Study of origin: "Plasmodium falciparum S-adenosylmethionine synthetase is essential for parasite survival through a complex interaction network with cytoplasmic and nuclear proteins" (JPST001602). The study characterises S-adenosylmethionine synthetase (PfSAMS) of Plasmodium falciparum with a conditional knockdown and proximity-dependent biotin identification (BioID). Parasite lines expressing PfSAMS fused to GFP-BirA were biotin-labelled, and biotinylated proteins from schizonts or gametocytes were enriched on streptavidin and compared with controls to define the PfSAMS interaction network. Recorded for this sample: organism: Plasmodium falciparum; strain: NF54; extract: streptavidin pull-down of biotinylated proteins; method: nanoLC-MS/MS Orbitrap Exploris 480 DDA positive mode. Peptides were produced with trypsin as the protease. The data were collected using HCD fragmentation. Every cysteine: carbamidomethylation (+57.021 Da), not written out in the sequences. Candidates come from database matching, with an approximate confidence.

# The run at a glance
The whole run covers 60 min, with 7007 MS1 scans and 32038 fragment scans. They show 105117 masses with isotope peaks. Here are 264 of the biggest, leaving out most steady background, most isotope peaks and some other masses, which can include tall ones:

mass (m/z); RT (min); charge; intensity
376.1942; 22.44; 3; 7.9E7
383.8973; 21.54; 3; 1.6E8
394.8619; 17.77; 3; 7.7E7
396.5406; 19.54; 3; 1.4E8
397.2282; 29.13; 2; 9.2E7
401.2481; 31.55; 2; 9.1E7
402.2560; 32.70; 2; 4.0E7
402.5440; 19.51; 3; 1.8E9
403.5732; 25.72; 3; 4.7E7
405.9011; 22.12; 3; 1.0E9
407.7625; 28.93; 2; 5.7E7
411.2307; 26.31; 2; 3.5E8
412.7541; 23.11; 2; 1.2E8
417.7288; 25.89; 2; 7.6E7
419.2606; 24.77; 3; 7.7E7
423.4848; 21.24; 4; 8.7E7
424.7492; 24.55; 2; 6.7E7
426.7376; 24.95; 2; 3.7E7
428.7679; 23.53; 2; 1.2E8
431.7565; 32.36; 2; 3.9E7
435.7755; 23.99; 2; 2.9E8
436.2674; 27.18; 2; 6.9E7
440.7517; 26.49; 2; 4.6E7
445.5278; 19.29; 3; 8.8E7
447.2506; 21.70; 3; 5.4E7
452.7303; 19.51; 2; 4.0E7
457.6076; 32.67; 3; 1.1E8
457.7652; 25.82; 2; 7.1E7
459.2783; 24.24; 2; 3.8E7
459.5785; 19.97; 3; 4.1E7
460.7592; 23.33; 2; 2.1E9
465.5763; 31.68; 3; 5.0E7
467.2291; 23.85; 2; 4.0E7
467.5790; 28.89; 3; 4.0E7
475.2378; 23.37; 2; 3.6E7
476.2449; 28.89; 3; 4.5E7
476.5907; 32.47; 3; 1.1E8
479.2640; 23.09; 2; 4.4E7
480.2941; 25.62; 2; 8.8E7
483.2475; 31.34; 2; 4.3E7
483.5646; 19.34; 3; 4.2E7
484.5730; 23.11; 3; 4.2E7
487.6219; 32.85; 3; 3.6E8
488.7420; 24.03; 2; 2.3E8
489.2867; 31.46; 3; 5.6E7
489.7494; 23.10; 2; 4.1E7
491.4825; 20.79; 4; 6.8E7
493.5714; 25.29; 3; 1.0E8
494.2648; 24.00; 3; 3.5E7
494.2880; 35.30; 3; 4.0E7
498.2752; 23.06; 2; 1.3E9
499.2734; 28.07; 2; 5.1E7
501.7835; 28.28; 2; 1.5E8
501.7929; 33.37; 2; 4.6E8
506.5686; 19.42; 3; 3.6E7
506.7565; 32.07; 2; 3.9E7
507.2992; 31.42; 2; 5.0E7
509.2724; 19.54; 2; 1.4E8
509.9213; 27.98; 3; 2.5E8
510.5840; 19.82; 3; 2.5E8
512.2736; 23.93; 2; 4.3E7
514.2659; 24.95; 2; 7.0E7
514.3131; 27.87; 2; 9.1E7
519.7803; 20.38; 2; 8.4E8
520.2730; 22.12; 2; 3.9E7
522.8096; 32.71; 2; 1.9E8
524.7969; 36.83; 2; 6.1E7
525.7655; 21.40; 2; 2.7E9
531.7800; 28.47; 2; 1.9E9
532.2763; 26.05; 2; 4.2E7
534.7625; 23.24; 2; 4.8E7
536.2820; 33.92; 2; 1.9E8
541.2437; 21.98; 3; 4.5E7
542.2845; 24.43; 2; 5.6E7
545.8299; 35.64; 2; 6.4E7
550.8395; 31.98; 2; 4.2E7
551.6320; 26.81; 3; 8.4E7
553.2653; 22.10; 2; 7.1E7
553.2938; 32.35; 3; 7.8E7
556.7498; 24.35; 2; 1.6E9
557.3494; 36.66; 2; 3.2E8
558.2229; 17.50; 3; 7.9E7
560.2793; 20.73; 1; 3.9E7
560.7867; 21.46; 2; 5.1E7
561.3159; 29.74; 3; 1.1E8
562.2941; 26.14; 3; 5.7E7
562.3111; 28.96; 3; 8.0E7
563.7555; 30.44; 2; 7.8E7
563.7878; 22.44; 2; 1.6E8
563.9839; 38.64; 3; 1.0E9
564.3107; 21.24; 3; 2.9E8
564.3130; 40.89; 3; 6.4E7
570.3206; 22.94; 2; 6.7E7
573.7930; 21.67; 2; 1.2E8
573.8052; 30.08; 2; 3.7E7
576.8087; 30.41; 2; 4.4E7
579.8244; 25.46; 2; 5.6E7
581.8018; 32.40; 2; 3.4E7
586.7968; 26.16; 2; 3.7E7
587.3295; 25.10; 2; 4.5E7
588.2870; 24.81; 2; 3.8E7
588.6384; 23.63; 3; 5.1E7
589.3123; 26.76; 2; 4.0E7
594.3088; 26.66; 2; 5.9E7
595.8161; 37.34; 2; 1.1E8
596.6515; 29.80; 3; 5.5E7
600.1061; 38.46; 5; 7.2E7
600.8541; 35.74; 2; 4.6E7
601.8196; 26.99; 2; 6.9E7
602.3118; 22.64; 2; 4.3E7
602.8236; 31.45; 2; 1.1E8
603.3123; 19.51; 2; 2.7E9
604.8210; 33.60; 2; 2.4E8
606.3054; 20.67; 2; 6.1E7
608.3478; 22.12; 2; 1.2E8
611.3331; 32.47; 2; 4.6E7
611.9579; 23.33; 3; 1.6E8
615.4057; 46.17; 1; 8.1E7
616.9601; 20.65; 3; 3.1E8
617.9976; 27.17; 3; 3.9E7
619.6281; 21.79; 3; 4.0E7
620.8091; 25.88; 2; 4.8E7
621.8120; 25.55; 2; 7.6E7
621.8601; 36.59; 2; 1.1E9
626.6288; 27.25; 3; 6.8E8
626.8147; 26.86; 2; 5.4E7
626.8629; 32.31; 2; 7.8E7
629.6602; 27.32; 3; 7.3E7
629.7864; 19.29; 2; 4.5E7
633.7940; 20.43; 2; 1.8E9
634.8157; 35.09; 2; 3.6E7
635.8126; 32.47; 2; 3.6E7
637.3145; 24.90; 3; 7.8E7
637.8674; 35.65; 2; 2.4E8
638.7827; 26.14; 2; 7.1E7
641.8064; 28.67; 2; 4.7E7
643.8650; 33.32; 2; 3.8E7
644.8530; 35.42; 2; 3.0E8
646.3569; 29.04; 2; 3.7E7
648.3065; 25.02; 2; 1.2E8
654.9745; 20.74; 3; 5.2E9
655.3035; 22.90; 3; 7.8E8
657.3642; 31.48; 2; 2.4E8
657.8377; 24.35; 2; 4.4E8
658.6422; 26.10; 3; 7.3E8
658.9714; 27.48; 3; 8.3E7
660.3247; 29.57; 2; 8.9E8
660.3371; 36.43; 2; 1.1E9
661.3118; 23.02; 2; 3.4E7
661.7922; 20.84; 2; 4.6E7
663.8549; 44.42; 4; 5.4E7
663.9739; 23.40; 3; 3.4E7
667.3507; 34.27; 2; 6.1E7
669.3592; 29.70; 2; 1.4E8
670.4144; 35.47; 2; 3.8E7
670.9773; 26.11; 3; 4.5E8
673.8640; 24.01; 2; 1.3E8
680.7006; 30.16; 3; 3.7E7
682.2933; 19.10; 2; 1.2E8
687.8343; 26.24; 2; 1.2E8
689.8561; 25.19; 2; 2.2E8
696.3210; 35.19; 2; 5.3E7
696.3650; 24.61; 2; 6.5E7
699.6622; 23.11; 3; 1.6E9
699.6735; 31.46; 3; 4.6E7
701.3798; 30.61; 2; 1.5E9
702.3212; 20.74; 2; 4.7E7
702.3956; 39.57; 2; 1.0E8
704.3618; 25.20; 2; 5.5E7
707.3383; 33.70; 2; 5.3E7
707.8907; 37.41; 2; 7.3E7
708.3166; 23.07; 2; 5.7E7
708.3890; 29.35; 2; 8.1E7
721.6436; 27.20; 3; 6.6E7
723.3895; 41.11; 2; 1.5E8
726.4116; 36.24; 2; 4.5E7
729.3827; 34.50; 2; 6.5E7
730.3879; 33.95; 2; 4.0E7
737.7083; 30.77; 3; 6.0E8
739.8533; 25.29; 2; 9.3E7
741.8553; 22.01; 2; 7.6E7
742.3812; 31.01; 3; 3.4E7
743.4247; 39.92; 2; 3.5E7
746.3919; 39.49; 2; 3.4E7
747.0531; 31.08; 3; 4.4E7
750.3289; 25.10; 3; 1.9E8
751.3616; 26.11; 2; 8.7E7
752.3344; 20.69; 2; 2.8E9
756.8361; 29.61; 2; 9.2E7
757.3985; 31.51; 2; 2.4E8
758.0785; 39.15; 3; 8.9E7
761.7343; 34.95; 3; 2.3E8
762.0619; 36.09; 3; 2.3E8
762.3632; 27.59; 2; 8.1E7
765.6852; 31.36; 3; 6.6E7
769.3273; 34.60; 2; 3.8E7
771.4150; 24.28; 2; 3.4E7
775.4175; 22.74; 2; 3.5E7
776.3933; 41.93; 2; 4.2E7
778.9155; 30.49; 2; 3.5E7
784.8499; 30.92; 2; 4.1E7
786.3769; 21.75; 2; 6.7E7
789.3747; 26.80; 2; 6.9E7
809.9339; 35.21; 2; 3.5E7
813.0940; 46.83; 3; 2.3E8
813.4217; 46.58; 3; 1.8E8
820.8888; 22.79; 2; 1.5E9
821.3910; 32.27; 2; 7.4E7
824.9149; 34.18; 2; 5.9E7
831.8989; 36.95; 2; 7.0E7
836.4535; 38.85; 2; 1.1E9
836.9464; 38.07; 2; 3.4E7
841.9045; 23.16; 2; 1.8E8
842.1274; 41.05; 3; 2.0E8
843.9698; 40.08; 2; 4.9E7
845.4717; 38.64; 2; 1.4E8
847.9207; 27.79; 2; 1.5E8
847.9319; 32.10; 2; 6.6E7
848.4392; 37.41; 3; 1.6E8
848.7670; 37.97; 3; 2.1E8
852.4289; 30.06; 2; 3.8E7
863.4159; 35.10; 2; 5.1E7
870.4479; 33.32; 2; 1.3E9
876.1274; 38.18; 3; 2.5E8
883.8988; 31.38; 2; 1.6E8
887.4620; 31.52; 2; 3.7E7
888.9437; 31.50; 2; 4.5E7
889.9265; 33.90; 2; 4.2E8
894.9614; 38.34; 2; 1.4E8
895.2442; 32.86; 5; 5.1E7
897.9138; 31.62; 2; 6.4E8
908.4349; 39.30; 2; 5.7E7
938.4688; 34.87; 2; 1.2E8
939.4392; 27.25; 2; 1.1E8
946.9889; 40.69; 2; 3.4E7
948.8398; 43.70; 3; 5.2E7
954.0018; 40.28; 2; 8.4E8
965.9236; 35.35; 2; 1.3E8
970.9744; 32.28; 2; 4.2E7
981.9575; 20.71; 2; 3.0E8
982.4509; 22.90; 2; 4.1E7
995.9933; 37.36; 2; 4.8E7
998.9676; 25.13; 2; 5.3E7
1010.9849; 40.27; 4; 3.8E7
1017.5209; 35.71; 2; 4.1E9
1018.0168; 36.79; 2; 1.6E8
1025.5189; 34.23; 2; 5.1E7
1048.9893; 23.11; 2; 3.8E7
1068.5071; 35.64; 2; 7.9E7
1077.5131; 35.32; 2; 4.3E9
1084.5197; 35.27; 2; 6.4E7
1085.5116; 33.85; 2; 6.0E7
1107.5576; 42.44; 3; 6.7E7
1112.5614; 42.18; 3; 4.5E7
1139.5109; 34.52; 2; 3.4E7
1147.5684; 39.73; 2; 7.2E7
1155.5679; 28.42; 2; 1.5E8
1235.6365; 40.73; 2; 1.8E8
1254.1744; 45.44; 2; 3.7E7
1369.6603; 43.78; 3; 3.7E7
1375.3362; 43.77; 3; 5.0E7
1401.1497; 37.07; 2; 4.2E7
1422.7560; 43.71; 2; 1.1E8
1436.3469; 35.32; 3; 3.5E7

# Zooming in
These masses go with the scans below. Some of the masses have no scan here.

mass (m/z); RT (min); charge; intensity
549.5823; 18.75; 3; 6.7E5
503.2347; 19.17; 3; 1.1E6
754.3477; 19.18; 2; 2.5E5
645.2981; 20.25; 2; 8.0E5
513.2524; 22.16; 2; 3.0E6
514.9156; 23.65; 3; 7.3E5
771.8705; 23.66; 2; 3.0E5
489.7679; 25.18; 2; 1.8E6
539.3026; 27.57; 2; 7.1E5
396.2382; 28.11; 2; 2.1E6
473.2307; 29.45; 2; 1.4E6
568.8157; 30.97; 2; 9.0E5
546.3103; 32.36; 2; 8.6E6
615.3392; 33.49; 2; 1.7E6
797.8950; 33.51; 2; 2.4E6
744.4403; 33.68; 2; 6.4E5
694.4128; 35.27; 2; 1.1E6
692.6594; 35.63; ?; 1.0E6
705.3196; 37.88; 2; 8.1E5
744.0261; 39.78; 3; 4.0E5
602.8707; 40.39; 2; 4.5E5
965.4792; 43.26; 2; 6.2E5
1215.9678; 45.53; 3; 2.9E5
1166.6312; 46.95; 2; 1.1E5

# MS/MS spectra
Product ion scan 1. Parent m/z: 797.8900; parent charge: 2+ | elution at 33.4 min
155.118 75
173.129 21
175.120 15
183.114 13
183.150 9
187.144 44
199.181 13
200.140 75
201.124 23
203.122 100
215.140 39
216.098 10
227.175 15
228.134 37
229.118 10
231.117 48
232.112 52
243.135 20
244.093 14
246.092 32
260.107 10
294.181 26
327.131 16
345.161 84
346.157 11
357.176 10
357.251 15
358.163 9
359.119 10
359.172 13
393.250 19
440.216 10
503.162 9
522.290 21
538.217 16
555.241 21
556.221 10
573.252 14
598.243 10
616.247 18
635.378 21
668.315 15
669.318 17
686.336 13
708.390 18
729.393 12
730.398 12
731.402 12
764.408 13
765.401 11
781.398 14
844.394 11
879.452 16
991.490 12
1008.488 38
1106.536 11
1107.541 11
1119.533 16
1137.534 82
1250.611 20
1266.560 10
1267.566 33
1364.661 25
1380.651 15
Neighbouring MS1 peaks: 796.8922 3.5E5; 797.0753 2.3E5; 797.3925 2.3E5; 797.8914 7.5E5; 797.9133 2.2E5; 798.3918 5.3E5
Ion assignments: 294.181 = y_2 +FK, 393.250 = y_3 +V, 522.290 = y_4 +E, 635.378 = y_5 +I, 879.452 = y_7 +ED, 1008.488 = y_8 +E, 1137.534 = y_9 +E, 1250.611 = y_10 +I, 1364.661 = y_11 +N, 231.117 = b_2 +VM, 345.161 = b_3 +N, 1119.533 = y_9-H2O, 203.122 = a_2, 357.176 = NIE internal, 358.163 = EDI internal, 503.162 = EEED internal
Candidate: VMNIEEEDIEVFK
Estimated confidence: 99%
Lower-ranked matches: none

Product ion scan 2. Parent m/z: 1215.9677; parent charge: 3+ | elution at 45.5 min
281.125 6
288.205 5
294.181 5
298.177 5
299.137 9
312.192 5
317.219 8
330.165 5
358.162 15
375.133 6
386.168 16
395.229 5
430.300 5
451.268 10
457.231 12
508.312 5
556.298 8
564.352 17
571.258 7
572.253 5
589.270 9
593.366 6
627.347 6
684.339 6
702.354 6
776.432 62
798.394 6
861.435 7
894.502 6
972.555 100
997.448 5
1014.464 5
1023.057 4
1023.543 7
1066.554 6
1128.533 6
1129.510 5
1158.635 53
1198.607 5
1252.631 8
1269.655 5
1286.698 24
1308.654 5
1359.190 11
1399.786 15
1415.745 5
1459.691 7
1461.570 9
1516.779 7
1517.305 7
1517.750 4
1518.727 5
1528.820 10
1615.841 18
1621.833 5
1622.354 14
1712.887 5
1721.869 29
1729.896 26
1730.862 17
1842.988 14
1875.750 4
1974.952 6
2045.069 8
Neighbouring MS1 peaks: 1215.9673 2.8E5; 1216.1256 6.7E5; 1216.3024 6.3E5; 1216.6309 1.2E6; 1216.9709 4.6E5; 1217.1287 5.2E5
Ion assignments: 317.219 = y_3 +IGK, 430.300 = y_4 +L, 593.366 = y_5 +Y, 894.502 = y_8 +GMI, 1721.869 = y_15, 861.435 = y_15++, 2045.069 = y_18 +PLL, 1023.057 = y_18++, 1066.554 = y_19++ +S, 1308.654 = y_24++, 1359.190 = y_25++ +T, 1415.745 = y_26++ +I, 1516.779 = y_28++ +TT, 1621.833 = y_30++ +PL, 299.137 = b_3-H2O, 386.168 = b_4-H2O, 798.394 = b_8-H2O, 1518.727 = b_29-NH3++, 1712.887 = b_32-H2O++, 294.181 = PLT-H2O internal, 298.177 = SPL internal, 312.192 = PLT internal
Candidate: NTTSPLTTITLDNAASPLLPHYDESVGMIYLIGK
Estimated confidence: 90%
Lower-ranked matches: none
Probable co-eluting peptide: TIDQMLNSELQWPVPDIYLR (2+, m/z 1216.12): 288.205 = y_2, 330.165 = b_3, 451.268 = y_3, 564.352 = y_4, 776.432 = y_6, 1459.691 = b_12, 1615.841 = y_13

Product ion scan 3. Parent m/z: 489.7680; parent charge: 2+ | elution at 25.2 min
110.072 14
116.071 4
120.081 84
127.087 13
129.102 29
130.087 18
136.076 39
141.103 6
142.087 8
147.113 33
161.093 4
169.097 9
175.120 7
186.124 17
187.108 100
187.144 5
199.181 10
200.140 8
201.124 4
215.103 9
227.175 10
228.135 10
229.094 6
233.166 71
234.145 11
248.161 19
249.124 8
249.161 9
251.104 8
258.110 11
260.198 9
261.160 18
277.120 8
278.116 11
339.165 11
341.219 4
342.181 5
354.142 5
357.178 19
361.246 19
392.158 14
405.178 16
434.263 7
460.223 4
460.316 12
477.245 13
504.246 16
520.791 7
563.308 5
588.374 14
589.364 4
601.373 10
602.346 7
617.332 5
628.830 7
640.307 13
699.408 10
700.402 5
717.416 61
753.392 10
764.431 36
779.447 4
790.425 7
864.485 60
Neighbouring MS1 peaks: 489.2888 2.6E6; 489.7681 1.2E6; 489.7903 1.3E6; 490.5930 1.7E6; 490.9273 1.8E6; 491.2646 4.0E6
Ion assignments: 147.113 = y_1 +K, 260.198 = y_2 +I, 601.373 = y_5 +NNI, 764.431 = y_6 +Y, 215.103 = b_2 +DV, 129.102 = y_1-H2O, 130.087 = y_1-NH3, 187.108 = a_2, 341.219 = NII internal, 392.158 = YNN internal, 136.076 = Y immonium
Candidate: DVYNNIIK
Estimated confidence: 90%
Lower-ranked matches: none
Probable co-eluting peptide: IFEQVITK (2+, m/z 489.29): 248.161 = y_2, 261.160 = b_2, 361.246 = y_3, 460.316 = y_4, 588.374 = y_5, 617.332 = b_5, 717.416 = y_6, 864.485 = y_7

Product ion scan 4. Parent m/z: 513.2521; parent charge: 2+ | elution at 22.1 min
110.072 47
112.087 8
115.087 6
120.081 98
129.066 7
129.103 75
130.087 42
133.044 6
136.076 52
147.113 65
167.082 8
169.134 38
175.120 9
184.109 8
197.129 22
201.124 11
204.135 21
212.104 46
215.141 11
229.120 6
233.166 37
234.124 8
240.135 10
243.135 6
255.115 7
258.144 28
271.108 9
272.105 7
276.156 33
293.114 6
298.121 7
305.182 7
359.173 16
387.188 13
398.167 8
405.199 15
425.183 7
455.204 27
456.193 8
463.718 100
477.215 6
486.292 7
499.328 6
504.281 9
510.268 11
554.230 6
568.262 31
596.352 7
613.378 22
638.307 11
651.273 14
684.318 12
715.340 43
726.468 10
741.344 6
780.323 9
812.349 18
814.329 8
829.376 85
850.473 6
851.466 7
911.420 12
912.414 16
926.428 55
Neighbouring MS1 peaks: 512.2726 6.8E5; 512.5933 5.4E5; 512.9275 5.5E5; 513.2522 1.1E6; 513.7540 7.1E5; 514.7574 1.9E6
Ion assignments: 147.113 = y_1 +K, 276.156 = y_2 +E, 405.199 = y_3 +E, 568.262 = y_4 +Y, 829.376 = y_6 +NF, 926.428 = y_7 +P, 463.718 = y_7++, 197.129 = b_2 +VP, 129.103 = y_1-H2O, 130.087 = y_1-NH3, 258.144 = y_2-H2O, 387.188 = y_3-H2O, 812.349 = y_6-NH3, 455.204 = y_7-NH3++, 169.134 = a_2, 184.109 = PN-CO internal, 212.104 = PN internal, 293.114 = YE internal, 359.173 = PNF internal, 425.183 = NFY internal, 554.230 = NFYE internal, 780.323 = PNFYEE internal, 120.081 = F immonium, 136.076 = Y immonium
Candidate: VPNFYEEK
Estimated confidence: 99%
Lower-ranked matches: none

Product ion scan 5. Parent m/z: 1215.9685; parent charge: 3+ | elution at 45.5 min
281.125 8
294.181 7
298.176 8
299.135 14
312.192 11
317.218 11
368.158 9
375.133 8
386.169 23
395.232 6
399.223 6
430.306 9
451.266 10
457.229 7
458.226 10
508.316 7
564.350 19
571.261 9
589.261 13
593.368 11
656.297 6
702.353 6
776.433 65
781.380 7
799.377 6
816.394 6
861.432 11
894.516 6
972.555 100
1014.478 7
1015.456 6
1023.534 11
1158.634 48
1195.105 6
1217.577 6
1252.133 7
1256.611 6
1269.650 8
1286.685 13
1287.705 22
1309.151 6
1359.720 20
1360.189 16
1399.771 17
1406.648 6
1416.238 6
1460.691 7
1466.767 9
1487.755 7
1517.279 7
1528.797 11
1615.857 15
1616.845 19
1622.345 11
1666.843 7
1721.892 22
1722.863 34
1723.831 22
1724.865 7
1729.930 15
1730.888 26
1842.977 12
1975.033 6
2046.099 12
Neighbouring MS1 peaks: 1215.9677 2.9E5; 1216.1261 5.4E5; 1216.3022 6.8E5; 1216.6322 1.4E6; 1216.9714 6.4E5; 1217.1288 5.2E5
The same precursor as scan 2 and at about the same time. Recurring here: scan 2's y_3, y_4, y_5, y_8 and y_15++.
Ion assignments: 317.218 = y_3 +IGK, 430.306 = y_4 +L, 593.368 = y_5 +Y, 894.516 = y_8 +GMI, 1487.755 = y_13, 861.432 = y_15++ +PH, 1252.133 = y_23++, 816.394 = b_8, 1721.892 = b_32++, 299.135 = b_3-H2O, 386.169 = b_4-H2O, 799.377 = b_8-NH3
Candidate: NTTSPLTTITLDNAASPLLPHYDESVGMIYLIGK
Estimated confidence: 90%
Lower-ranked matches: none
Probable co-eluting peptide: TIDQMLNSELQWPVPDIYLR (2+, m/z 1216.12): 451.266 = y_3, 458.226 = b_4, 564.350 = y_4, 702.353 = b_6, 776.433 = y_6, 972.555 = y_8, 1158.634 = y_9, 1399.771 = y_11, 1615.857 = y_13, 1842.977 = y_15

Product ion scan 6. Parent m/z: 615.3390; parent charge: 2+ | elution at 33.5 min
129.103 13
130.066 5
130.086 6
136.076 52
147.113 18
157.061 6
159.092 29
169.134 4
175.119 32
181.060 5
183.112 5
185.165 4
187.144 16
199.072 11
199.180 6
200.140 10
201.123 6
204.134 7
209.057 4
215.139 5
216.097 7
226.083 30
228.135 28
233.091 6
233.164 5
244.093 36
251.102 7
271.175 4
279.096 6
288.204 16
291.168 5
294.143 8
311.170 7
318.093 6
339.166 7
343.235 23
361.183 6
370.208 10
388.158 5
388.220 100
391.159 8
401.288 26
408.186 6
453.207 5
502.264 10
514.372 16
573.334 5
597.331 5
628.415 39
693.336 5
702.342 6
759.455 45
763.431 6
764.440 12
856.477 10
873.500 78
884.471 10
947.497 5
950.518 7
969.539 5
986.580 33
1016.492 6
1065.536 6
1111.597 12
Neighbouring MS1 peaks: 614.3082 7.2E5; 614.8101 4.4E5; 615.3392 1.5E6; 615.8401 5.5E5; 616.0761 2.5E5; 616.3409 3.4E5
Ion assignments: 175.119 = y_1 +R, 288.204 = y_2 +I, 401.288 = y_3 +L, 514.372 = y_4 +I, 628.415 = y_5 +N, 759.455 = y_6 +M, 873.500 = y_7 +N, 986.580 = y_8 +L, 244.093 = b_2 +EN, 271.175 = y_2-NH3, 856.477 = y_7-NH3, 226.083 = b_2-H2O, 339.166 = b_3-H2O, 453.207 = b_4-H2O, 216.097 = a_2, 200.140 = NL-CO internal, 228.135 = NL internal
Candidate: ENLNMNILIR
Estimated confidence: 99%
Lower-ranked matches: none

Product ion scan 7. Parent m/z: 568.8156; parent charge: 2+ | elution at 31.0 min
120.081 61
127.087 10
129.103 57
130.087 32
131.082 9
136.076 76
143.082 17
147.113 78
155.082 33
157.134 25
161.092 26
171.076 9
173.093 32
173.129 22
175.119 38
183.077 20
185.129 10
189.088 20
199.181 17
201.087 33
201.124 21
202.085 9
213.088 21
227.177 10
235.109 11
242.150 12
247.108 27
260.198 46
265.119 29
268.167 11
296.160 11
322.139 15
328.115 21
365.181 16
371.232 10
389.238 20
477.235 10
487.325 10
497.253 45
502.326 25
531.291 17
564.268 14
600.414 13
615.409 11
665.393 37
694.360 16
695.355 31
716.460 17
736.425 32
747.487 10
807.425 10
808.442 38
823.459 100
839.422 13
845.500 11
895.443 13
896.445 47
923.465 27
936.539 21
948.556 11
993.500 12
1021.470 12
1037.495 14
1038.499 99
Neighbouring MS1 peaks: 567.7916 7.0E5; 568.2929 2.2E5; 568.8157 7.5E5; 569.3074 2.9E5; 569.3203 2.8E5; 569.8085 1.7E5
Ion assignments: 147.113 = y_1 +K, 260.198 = y_2 +L, 389.238 = y_3 +E, 502.326 = y_4 +I, 665.393 = y_5 +Y, 736.425 = y_6 +A, 823.459 = y_7 +S, 936.539 = y_8 +I, 201.087 = b_2 +EA, 129.103 = y_1-H2O, 130.087 = y_1-NH3, 371.232 = y_3-H2O, 183.077 = b_2-H2O, 296.160 = b_3-H2O, 173.093 = a_2, 322.139 = SAY internal, 477.235 = AYIE internal, 136.076 = Y immonium
Candidate: EAISAYIELK
Estimated confidence: 99%
Lower-ranked matches: none

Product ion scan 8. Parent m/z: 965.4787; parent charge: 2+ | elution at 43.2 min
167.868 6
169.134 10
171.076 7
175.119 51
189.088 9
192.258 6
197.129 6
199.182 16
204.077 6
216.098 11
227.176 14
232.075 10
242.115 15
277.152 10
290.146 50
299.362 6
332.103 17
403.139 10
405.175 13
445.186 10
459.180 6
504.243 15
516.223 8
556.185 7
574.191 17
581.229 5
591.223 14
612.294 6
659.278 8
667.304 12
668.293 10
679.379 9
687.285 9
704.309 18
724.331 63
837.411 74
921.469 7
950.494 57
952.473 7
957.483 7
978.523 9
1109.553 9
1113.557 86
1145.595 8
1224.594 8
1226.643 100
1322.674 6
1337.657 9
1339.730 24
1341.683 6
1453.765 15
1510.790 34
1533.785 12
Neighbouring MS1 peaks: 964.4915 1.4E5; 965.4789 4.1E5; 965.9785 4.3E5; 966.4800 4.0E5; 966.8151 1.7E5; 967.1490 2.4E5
Ion assignments: 175.119 = y_1 +R, 290.146 = y_2 +D, 405.175 = y_3 +D, 504.243 = y_4 +V, 667.304 = y_5 +Y, 724.331 = y_6 +G, 837.411 = y_7 +L, 950.494 = y_8 +I, 1113.557 = y_9 +Y, 1226.643 = y_10 +L, 1339.730 = y_11 +I, 1453.765 = y_12 +N, 1510.790 = y_13 +G, 189.088 = b_2 +ST, 591.223 = b_6, 704.309 = b_7 +I, 171.076 = b_2-H2O, 242.115 = b_3-H2O, 574.191 = b_6-NH3, 687.285 = b_7-NH3, 199.182 = IL-CO internal, 227.176 = IL internal, 232.075 = AC internal, 332.103 = CGN internal, 403.139 = ACGN internal, 445.186 = CGNI internal
Candidate: STACGNILYILGYVDDR
Estimated confidence: 99%
Lower-ranked matches: none

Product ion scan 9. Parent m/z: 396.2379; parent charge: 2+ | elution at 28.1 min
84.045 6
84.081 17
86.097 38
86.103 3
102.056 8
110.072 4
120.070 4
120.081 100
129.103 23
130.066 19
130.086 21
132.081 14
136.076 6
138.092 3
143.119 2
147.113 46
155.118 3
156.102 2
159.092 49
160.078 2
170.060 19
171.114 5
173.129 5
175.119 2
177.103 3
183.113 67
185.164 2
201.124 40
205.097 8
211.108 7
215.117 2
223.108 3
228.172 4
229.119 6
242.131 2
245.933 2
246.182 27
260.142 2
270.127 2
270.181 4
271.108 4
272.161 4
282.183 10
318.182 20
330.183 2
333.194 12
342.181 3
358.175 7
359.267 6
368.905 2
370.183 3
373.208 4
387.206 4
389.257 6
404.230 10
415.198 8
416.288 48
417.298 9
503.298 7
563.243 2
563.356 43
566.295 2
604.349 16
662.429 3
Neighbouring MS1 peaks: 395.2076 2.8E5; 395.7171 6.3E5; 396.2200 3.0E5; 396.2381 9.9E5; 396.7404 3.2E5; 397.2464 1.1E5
Ion assignments: 147.113 = y_1 +K, 246.182 = y_2 +V, 359.267 = y_3 +L, 416.288 = y_4 +G, 563.356 = y_5 +F, 282.183 = y_5++, 662.429 = y_6 +V, 229.119 = b_2 +EV, 129.103 = y_1-H2O, 130.086 = y_1-NH3, 228.172 = y_2-H2O, 211.108 = b_2-H2O, 358.175 = b_3-H2O, 415.198 = b_4-H2O, 102.056 = a_1, 201.124 = a_2, 143.119 = GL-CO internal, 171.114 = GL internal, 177.103 = FG-CO internal, 205.097 = FG internal, 270.181 = GLV internal, 318.182 = FGL internal, 84.045 = E-H2O immonium, 84.081 = K-NH3 immonium, 86.097 = L/I immonium, 120.081 = F immonium
Candidate: EVFGLVK
Estimated confidence: 99%
Lower-ranked matches: none

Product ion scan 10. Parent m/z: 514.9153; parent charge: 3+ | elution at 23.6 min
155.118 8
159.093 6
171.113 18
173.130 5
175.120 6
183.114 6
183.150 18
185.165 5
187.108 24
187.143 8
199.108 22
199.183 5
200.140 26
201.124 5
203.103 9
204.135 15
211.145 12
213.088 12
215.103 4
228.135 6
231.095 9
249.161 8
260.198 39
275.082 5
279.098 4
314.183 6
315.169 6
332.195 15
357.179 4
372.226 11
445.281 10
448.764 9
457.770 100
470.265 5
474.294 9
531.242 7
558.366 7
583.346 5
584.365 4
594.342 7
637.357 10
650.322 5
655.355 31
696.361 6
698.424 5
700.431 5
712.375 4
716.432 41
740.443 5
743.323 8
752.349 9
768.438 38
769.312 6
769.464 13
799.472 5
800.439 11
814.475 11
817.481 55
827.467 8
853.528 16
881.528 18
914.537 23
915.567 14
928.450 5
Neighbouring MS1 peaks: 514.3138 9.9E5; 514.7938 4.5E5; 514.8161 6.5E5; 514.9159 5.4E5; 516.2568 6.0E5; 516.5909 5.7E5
Ion assignments: 260.198 = y_2 +IK, 474.294 = y_4 +DV, 637.357 = y_5 +Y, 743.323 = b_6
Candidate: KQNCPDYYDVIK
Estimated confidence: 90%
Lower-ranked matches: none

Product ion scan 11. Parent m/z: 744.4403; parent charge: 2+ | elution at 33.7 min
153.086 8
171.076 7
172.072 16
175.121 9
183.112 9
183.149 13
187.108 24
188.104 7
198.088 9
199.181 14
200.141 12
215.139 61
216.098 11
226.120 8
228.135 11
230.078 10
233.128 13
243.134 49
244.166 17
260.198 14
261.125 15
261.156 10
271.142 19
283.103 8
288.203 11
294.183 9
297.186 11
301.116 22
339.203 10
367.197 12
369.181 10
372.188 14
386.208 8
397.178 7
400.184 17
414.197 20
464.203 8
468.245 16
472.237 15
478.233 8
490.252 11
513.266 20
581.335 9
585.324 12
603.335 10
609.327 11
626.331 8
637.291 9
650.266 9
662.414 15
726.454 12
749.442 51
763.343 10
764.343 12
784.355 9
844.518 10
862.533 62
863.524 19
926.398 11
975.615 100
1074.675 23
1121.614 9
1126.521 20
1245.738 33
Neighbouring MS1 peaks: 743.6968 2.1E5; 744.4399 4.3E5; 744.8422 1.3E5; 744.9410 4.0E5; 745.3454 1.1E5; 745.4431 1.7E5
Ion assignments: 260.198 = y_2 +IK, 662.414 = y_6, 749.442 = y_7 +S, 862.533 = y_8 +I, 975.615 = y_9 +L, 1074.675 = y_10 +V, 1245.738 = y_12 +GN, 243.134 = b_2 +IE, 414.197 = b_4 +GN, 513.266 = b_5 +V, 844.518 = y_8-H2O, 397.178 = b_4-NH3, 609.327 = b_6-NH3, 215.139 = a_2, 172.072 = GN internal, 271.142 = GNV internal, 283.103 = EGN-H2O internal, 301.116 = EGN internal, 400.184 = EGNV internal
Candidate: IEGNVLISSTTIIK
Estimated confidence: 99%
Lower-ranked matches: none

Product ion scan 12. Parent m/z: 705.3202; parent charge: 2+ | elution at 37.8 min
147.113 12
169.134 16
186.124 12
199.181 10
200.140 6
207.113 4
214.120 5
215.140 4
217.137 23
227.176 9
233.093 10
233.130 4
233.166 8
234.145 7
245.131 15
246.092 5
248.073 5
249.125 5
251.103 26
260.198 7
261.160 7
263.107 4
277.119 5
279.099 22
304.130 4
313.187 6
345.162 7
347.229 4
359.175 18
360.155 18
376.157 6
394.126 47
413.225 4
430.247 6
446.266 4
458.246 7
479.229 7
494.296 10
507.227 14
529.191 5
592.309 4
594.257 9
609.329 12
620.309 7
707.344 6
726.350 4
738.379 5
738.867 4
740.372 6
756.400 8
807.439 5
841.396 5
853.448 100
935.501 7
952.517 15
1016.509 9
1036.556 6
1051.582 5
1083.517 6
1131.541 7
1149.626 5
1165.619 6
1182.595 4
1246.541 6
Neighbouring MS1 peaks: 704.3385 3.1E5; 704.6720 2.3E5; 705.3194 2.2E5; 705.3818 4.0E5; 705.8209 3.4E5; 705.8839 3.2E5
Ion assignments: 147.113 = y_1 +K, 234.145 = y_2 +S, 347.229 = y_3 +L, 494.296 = y_4 +F, 609.329 = y_5 +D, 756.400 = y_6 +F, 853.448 = y_7 +P, 1016.509 = y_8 +Y, 1131.541 = y_9 +D, 279.099 = b_2 +YD, 394.126 = b_3 +D, 592.309 = y_5-NH3, 738.379 = y_6-H2O, 251.103 = a_2, 233.166 = FL-CO internal, 261.160 = FL internal, 360.155 = PFD internal, 507.227 = PFDF internal, 620.309 = PFDFL internal, 707.344 = PFDFLS internal
Candidate: YDDYPFDFLSK
Estimated confidence: 99%
Lower-ranked matches: none
Probable co-eluting peptide: LMNVVPFYGELK (2+, m/z 705.38): 245.131 = b_2, 260.198 = y_2, 359.175 = b_3, 446.266 = y_4, 458.246 = b_4, 952.517 = y_8, 1051.582 = y_9

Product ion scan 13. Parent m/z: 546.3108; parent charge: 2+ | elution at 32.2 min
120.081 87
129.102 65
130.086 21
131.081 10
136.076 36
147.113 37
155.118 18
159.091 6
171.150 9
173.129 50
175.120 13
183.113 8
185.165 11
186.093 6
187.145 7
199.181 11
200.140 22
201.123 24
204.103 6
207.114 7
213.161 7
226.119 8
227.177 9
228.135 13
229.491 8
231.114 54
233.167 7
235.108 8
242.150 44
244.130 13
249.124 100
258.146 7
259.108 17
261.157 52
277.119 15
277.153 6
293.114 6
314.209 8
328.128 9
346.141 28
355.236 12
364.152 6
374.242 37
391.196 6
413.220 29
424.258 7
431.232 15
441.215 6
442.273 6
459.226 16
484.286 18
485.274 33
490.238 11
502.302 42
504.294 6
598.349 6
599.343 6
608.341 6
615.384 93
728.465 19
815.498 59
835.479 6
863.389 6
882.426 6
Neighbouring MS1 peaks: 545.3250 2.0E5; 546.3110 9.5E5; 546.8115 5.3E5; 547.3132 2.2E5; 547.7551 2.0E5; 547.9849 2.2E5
Ion assignments: 147.113 = y_1 +K, 261.157 = y_2 +N, 374.242 = y_3 +L, 502.302 = y_4 +Q, 615.384 = y_5 +I, 728.465 = y_6 +I, 815.498 = y_7 +S, 277.119 = b_2 +EF, 364.152 = b_3 +S, 129.102 = y_1-H2O, 130.086 = y_1-NH3, 244.130 = y_2-NH3, 484.286 = y_4-H2O, 485.274 = y_4-NH3, 598.349 = y_5-NH3, 259.108 = b_2-H2O, 346.141 = b_3-H2O, 459.226 = b_4-H2O, 249.124 = a_2, 173.129 = SI-CO internal, 183.113 = SI-H2O internal, 199.181 = II-CO internal, 200.140 = LN-CO internal, 201.123 = SI internal, 207.114 = FS-CO internal, 227.177 = II internal, 228.135 = LN internal, 235.108 = FS internal, 242.150 = IQ internal, 314.209 = SII internal, 355.236 = IIQ internal, 120.081 = F immonium
Candidate: EFSIIQLNK
Estimated confidence: 99%
Lower-ranked matches: none

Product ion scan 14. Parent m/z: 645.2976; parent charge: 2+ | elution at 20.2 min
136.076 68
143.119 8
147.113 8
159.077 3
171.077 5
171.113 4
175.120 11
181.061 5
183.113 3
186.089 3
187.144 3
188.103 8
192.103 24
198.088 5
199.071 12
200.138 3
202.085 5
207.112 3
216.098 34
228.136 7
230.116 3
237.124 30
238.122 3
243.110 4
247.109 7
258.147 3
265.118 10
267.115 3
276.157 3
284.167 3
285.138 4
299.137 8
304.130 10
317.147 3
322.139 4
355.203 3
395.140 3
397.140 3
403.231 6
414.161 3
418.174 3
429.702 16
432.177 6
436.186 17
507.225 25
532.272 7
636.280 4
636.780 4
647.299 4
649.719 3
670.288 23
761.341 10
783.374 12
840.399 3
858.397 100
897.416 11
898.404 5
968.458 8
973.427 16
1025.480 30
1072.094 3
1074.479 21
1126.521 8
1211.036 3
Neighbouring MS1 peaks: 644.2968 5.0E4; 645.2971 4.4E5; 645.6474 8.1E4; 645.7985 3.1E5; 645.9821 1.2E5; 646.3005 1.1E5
Ion assignments: 147.113 = y_1 +K, 276.157 = y_2 +E, 436.186 = y_3 +C, 670.288 = y_5 +YA, 897.416 = y_7 +NL, 968.458 = y_8 +A, 1025.480 = y_9 +G, 1126.521 = y_10 +T, 265.118 = b_2 +YT, 322.139 = b_3 +G, 507.225 = b_5 +AN, 783.374 = b_7 +LY, 258.147 = y_2-H2O, 418.174 = y_3-H2O, 247.109 = b_2-H2O, 304.130 = b_3-H2O, 237.124 = a_2, 636.280 = prec-H2O++, 636.780 = prec-NH3++, 159.077 = TG internal, 186.089 = AN internal, 200.138 = NL-CO internal, 228.136 = NL internal, 230.116 = TGA internal, 243.110 = GAN internal, 395.140 = YAC internal, 136.076 = Y immonium
Candidate: YTGANLYACEK
Estimated confidence: 99%
Lower-ranked matches: none

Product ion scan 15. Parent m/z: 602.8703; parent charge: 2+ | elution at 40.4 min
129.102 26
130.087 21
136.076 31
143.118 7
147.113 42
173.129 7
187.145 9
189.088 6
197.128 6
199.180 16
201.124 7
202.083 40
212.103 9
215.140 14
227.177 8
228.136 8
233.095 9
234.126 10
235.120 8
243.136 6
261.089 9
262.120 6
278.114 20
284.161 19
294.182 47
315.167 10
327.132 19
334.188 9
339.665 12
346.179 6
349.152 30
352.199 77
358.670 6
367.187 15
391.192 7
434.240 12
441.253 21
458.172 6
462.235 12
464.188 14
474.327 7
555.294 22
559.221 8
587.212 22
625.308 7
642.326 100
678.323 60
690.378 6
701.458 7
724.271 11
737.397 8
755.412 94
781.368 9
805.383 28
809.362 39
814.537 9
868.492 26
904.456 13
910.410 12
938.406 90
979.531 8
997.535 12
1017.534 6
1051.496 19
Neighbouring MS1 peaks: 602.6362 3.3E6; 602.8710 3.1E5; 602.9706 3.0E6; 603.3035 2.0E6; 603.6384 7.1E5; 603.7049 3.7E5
Ion assignments: 147.113 = y_1 +K, 474.327 = y_4 +TLL, 701.458 = y_6 +NI, 814.537 = y_7 +L, 278.114 = b_2 +YN, 391.192 = b_3 +I, 129.102 = y_1-H2O, 130.087 = y_1-NH3, 261.089 = b_2-NH3, 136.076 = Y immonium
Candidate: YNILNITLLK
Estimated confidence: 90%
Lower-ranked matches: none
Probable co-eluting peptide: TLHPNDMEILSNFFK (3+, m/z 602.64): 215.140 = b_2, 294.182 = y_2, 352.199 = b_3, 555.294 = y_4, 642.326 = y_5, 678.323 = b_6, 755.412 = y_6, 809.362 = b_7, 868.492 = y_7, 938.406 = b_8, 997.535 = y_8

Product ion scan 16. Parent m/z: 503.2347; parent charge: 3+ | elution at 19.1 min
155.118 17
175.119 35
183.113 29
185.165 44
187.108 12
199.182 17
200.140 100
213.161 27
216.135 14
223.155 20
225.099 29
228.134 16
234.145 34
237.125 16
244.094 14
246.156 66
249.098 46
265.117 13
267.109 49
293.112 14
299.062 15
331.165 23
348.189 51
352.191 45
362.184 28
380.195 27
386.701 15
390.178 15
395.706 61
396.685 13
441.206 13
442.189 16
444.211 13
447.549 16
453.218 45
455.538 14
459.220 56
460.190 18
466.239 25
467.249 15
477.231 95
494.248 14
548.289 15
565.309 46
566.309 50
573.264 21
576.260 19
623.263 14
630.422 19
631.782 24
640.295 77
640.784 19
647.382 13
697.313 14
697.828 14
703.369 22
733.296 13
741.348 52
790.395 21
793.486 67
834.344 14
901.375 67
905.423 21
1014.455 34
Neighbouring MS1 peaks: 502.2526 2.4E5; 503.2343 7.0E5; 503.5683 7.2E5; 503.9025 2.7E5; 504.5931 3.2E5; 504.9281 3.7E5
Ion assignments: 234.145 = y_2 +SK, 348.189 = y_3 +N, 477.231 = y_4 +E, 640.295 = y_5 +Y, 741.348 = y_6 +T, 901.375 = y_7 +C, 1014.455 = y_8 +L, 576.260 = y_9++ +H, 640.784 = y_10++ +E, 228.134 = b_2 +NL, 216.135 = y_2-H2O, 331.165 = y_3-NH3, 459.220 = y_4-H2O, 623.263 = y_5-NH3, 442.189 = y_7-H2O++, 631.782 = y_10-H2O++, 200.140 = a_2, 362.184 = LEH-H2O internal, 380.195 = LEH internal
Candidate: NLEHLCTYENSK
Estimated confidence: 99%
Lower-ranked matches: none

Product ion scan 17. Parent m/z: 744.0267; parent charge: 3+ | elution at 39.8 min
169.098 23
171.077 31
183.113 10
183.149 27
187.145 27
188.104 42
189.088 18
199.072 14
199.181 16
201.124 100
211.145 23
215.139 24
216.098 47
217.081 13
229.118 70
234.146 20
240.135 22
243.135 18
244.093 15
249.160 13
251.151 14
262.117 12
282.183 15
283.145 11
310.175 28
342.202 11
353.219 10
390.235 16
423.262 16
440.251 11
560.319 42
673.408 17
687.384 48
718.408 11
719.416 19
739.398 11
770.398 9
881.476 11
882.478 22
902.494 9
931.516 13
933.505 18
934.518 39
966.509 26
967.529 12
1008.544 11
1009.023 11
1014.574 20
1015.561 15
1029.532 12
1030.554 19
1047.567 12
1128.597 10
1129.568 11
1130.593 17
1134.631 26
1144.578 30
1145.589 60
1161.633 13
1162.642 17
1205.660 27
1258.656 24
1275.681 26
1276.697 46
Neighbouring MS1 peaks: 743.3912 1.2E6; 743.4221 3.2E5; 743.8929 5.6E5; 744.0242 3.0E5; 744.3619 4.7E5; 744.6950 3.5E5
Ion assignments: 310.175 = y_2 +YK, 423.262 = y_3 +I, 560.319 = y_4 +H, 673.408 = y_5 +I, 1014.574 = y_8 +NNL, 1161.633 = y_9 +F, 1275.681 = y_10 +N, 216.098 = b_2 +NT, 1258.656 = y_10-NH3, 199.072 = b_2-NH3, 188.104 = a_2, 1162.642 = y_9 M+1
Candidate: NTSEFDNFNFNNLIHIYK
Estimated confidence: 90%
Lower-ranked matches: none
Probable co-eluting peptide: LPAASLGDMVLATVK (2+, m/z 743.42): 211.145 = b_2, 282.183 = b_3, 353.219 = b_4, 440.251 = b_5, 933.505 = y_9

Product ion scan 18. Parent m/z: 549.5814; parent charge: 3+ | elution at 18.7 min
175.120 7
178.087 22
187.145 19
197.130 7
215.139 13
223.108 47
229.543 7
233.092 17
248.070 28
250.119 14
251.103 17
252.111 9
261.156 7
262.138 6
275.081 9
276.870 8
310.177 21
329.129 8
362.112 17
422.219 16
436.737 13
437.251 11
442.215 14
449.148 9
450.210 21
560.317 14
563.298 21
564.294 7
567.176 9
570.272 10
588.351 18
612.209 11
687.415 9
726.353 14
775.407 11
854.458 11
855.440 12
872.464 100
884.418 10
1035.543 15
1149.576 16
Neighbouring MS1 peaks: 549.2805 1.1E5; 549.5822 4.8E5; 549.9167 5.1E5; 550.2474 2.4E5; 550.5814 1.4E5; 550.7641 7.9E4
Ion assignments: 310.177 = y_2 +YK, 560.317 = y_4 +HI, 775.407 = y_6 +TN, 872.464 = y_7 +P, 436.737 = y_7++, 1149.576 = y_9 +NY, 251.103 = b_2 +YS, 612.209 = b_5 +SCN, 854.458 = y_7-H2O, 855.440 = y_7-NH3, 233.092 = b_2-H2O, 223.108 = a_2, 248.070 = SC internal, 252.111 = NH internal, 275.081 = CN internal, 362.112 = SCN internal, 449.148 = SSCN internal, 450.210 = PTNH internal, 563.298 = PTNHI internal
Candidate: YSSCNYPTNHIYK
Estimated confidence: 99%
Lower-ranked matches: none

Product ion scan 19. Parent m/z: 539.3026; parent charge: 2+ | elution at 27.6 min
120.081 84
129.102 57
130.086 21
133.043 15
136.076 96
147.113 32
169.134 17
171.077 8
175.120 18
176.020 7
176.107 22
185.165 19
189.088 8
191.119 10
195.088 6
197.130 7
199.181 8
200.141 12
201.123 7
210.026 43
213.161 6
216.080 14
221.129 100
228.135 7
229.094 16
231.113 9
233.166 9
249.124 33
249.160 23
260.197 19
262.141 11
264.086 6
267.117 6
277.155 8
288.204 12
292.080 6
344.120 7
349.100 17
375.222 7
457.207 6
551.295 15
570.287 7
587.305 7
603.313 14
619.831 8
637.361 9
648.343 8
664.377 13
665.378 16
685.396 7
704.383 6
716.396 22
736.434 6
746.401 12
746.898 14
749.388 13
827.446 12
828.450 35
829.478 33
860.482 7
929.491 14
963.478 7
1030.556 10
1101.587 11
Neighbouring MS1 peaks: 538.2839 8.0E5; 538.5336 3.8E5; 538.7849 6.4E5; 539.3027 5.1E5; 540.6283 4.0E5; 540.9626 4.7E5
Ion assignments: 147.113 = y_1 +K, 260.197 = y_2 +I, 375.222 = y_3 +D, 603.313 = y_5 +NN, 716.396 = y_6 +I, 829.478 = y_7 +I, 249.124 = b_2 +TF, 129.102 = y_1-H2O, 130.086 = y_1-NH3, 231.113 = b_2-H2O, 221.129 = a_2, 344.120 = NND internal, 457.207 = INND internal, 120.081 = F immonium
Candidate: TFIINNDIK
Estimated confidence: 99%
Lower-ranked matches: none

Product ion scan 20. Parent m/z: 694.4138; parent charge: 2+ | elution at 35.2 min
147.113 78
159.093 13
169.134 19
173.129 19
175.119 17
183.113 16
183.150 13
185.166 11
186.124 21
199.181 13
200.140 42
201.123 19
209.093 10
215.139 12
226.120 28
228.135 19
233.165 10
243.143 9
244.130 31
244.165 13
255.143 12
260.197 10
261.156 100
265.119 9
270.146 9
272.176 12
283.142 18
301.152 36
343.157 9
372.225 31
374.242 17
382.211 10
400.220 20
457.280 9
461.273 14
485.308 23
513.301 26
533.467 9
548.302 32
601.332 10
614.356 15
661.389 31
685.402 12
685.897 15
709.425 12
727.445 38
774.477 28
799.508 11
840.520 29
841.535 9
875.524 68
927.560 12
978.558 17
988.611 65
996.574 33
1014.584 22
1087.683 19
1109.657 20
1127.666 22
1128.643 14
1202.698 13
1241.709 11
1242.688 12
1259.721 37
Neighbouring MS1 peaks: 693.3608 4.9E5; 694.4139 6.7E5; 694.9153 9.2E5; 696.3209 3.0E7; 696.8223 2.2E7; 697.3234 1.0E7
Ion assignments: 147.113 = y_1 +K, 261.156 = y_2 +N, 374.242 = y_3 +I, 461.273 = y_4 +S, 548.302 = y_5 +S, 661.389 = y_6 +L, 774.477 = y_7 +L, 875.524 = y_8 +T, 988.611 = y_9 +L, 1087.683 = y_10 +V, 1202.698 = y_11 +D, 1259.721 = y_12 +G, 186.124 = b_2 +KG, 301.152 = b_3 +D, 400.220 = b_4 +V, 513.301 = b_5 +L, 614.356 = b_6 +T, 727.445 = b_7 +L, 840.520 = b_8 +L, 927.560 = b_9 +S, 1014.584 = b_10 +S, 1127.666 = b_11 +I, 1241.709 = b_12 +N, 244.130 = y_2-NH3, 1242.688 = y_12-NH3, 283.142 = b_3-H2O, 382.211 = b_4-H2O, 709.425 = b_7-H2O, 996.574 = b_10-H2O, 1109.657 = b_11-H2O, 372.225 = a_4, 485.308 = a_5, 685.402 = prec-H2O++, 685.897 = prec-NH3++, 173.129 = LS-CO internal, 183.113 = LS-H2O internal, 200.140 = IN-CO internal, 201.123 = LS internal, 215.139 = LT internal, 228.135 = IN internal
Candidate: KGDVLTLLSSINK
Estimated confidence: 99%
Lower-ranked matches: none

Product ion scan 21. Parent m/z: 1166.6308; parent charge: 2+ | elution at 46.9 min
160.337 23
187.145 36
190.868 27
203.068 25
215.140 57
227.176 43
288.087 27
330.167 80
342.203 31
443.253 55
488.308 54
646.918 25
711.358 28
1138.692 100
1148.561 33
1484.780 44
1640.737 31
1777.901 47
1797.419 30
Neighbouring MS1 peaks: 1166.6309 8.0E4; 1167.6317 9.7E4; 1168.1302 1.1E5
Ion assignments: 488.308 = y_4, 1138.692 = y_10, 215.140 = b_2 +TL, 330.167 = b_3 +D, 443.253 = b_4 +L, 187.145 = a_2, 227.176 = LL internal, 342.203 = LDL internal
Candidate: TLDLLYEMTNPLNVQVIVEK
Estimated confidence: 90%
Lower-ranked matches: none

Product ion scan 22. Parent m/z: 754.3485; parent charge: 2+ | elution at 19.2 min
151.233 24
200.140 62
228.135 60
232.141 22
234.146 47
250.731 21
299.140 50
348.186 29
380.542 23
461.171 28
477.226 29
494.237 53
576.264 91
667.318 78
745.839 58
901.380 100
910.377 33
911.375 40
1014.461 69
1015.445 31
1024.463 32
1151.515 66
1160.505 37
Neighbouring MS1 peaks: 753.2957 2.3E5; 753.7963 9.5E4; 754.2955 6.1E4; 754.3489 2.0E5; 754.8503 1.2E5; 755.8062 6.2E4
The same neutral mass as scan 16, at another charge and at about the same time. The peaks in common include scan 16's b_2, y_2, y_3, y_4, y_7, y_8 and y_9++.
Ion assignments: 234.146 = y_2 +SK, 348.186 = y_3 +N, 477.226 = y_4 +E, 901.380 = y_7 +CTY, 1014.461 = y_8 +L, 1151.515 = y_9 +H, 576.264 = y_9++, 228.135 = b_2 +NL, 494.237 = b_4 +EH, 1160.505 = b_9, 200.140 = a_2, 745.839 = prec-NH3++
Candidate: NLEHLCTYENSK
Estimated confidence: 99%
Lower-ranked matches: none

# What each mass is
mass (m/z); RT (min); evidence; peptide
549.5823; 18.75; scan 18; YSSCNYPTNHIYK
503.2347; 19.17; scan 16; NLEHLCTYENSK
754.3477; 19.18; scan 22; NLEHLCTYENSK
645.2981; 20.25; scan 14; YTGANLYACEK
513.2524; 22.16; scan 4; VPNFYEEK
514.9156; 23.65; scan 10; KQNCPDYYDVIK
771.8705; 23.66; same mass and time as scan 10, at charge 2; KQNCPDYYDVIK
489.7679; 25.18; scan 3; DVYNNIIK
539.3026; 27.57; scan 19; TFIINNDIK
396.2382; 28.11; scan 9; EVFGLVK
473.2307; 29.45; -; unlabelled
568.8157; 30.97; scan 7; EAISAYIELK
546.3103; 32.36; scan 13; EFSIIQLNK
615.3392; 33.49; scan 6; ENLNMNILIR
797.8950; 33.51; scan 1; VMNIEEEDIEVFK
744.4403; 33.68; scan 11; IEGNVLISSTTIIK
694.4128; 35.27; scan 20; KGDVLTLLSSINK
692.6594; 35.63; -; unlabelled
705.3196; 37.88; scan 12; YDDYPFDFLSK
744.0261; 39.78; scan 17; NTSEFDNFNFNNLIHIYK
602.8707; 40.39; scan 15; YNILNITLLK
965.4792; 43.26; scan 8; STACGNILYILGYVDDR
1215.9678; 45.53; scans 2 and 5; NTTSPLTTITLDNAASPLLPHYDESVGMIYLIGK
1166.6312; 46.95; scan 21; TLDLLYEMTNPLNVQVIVEK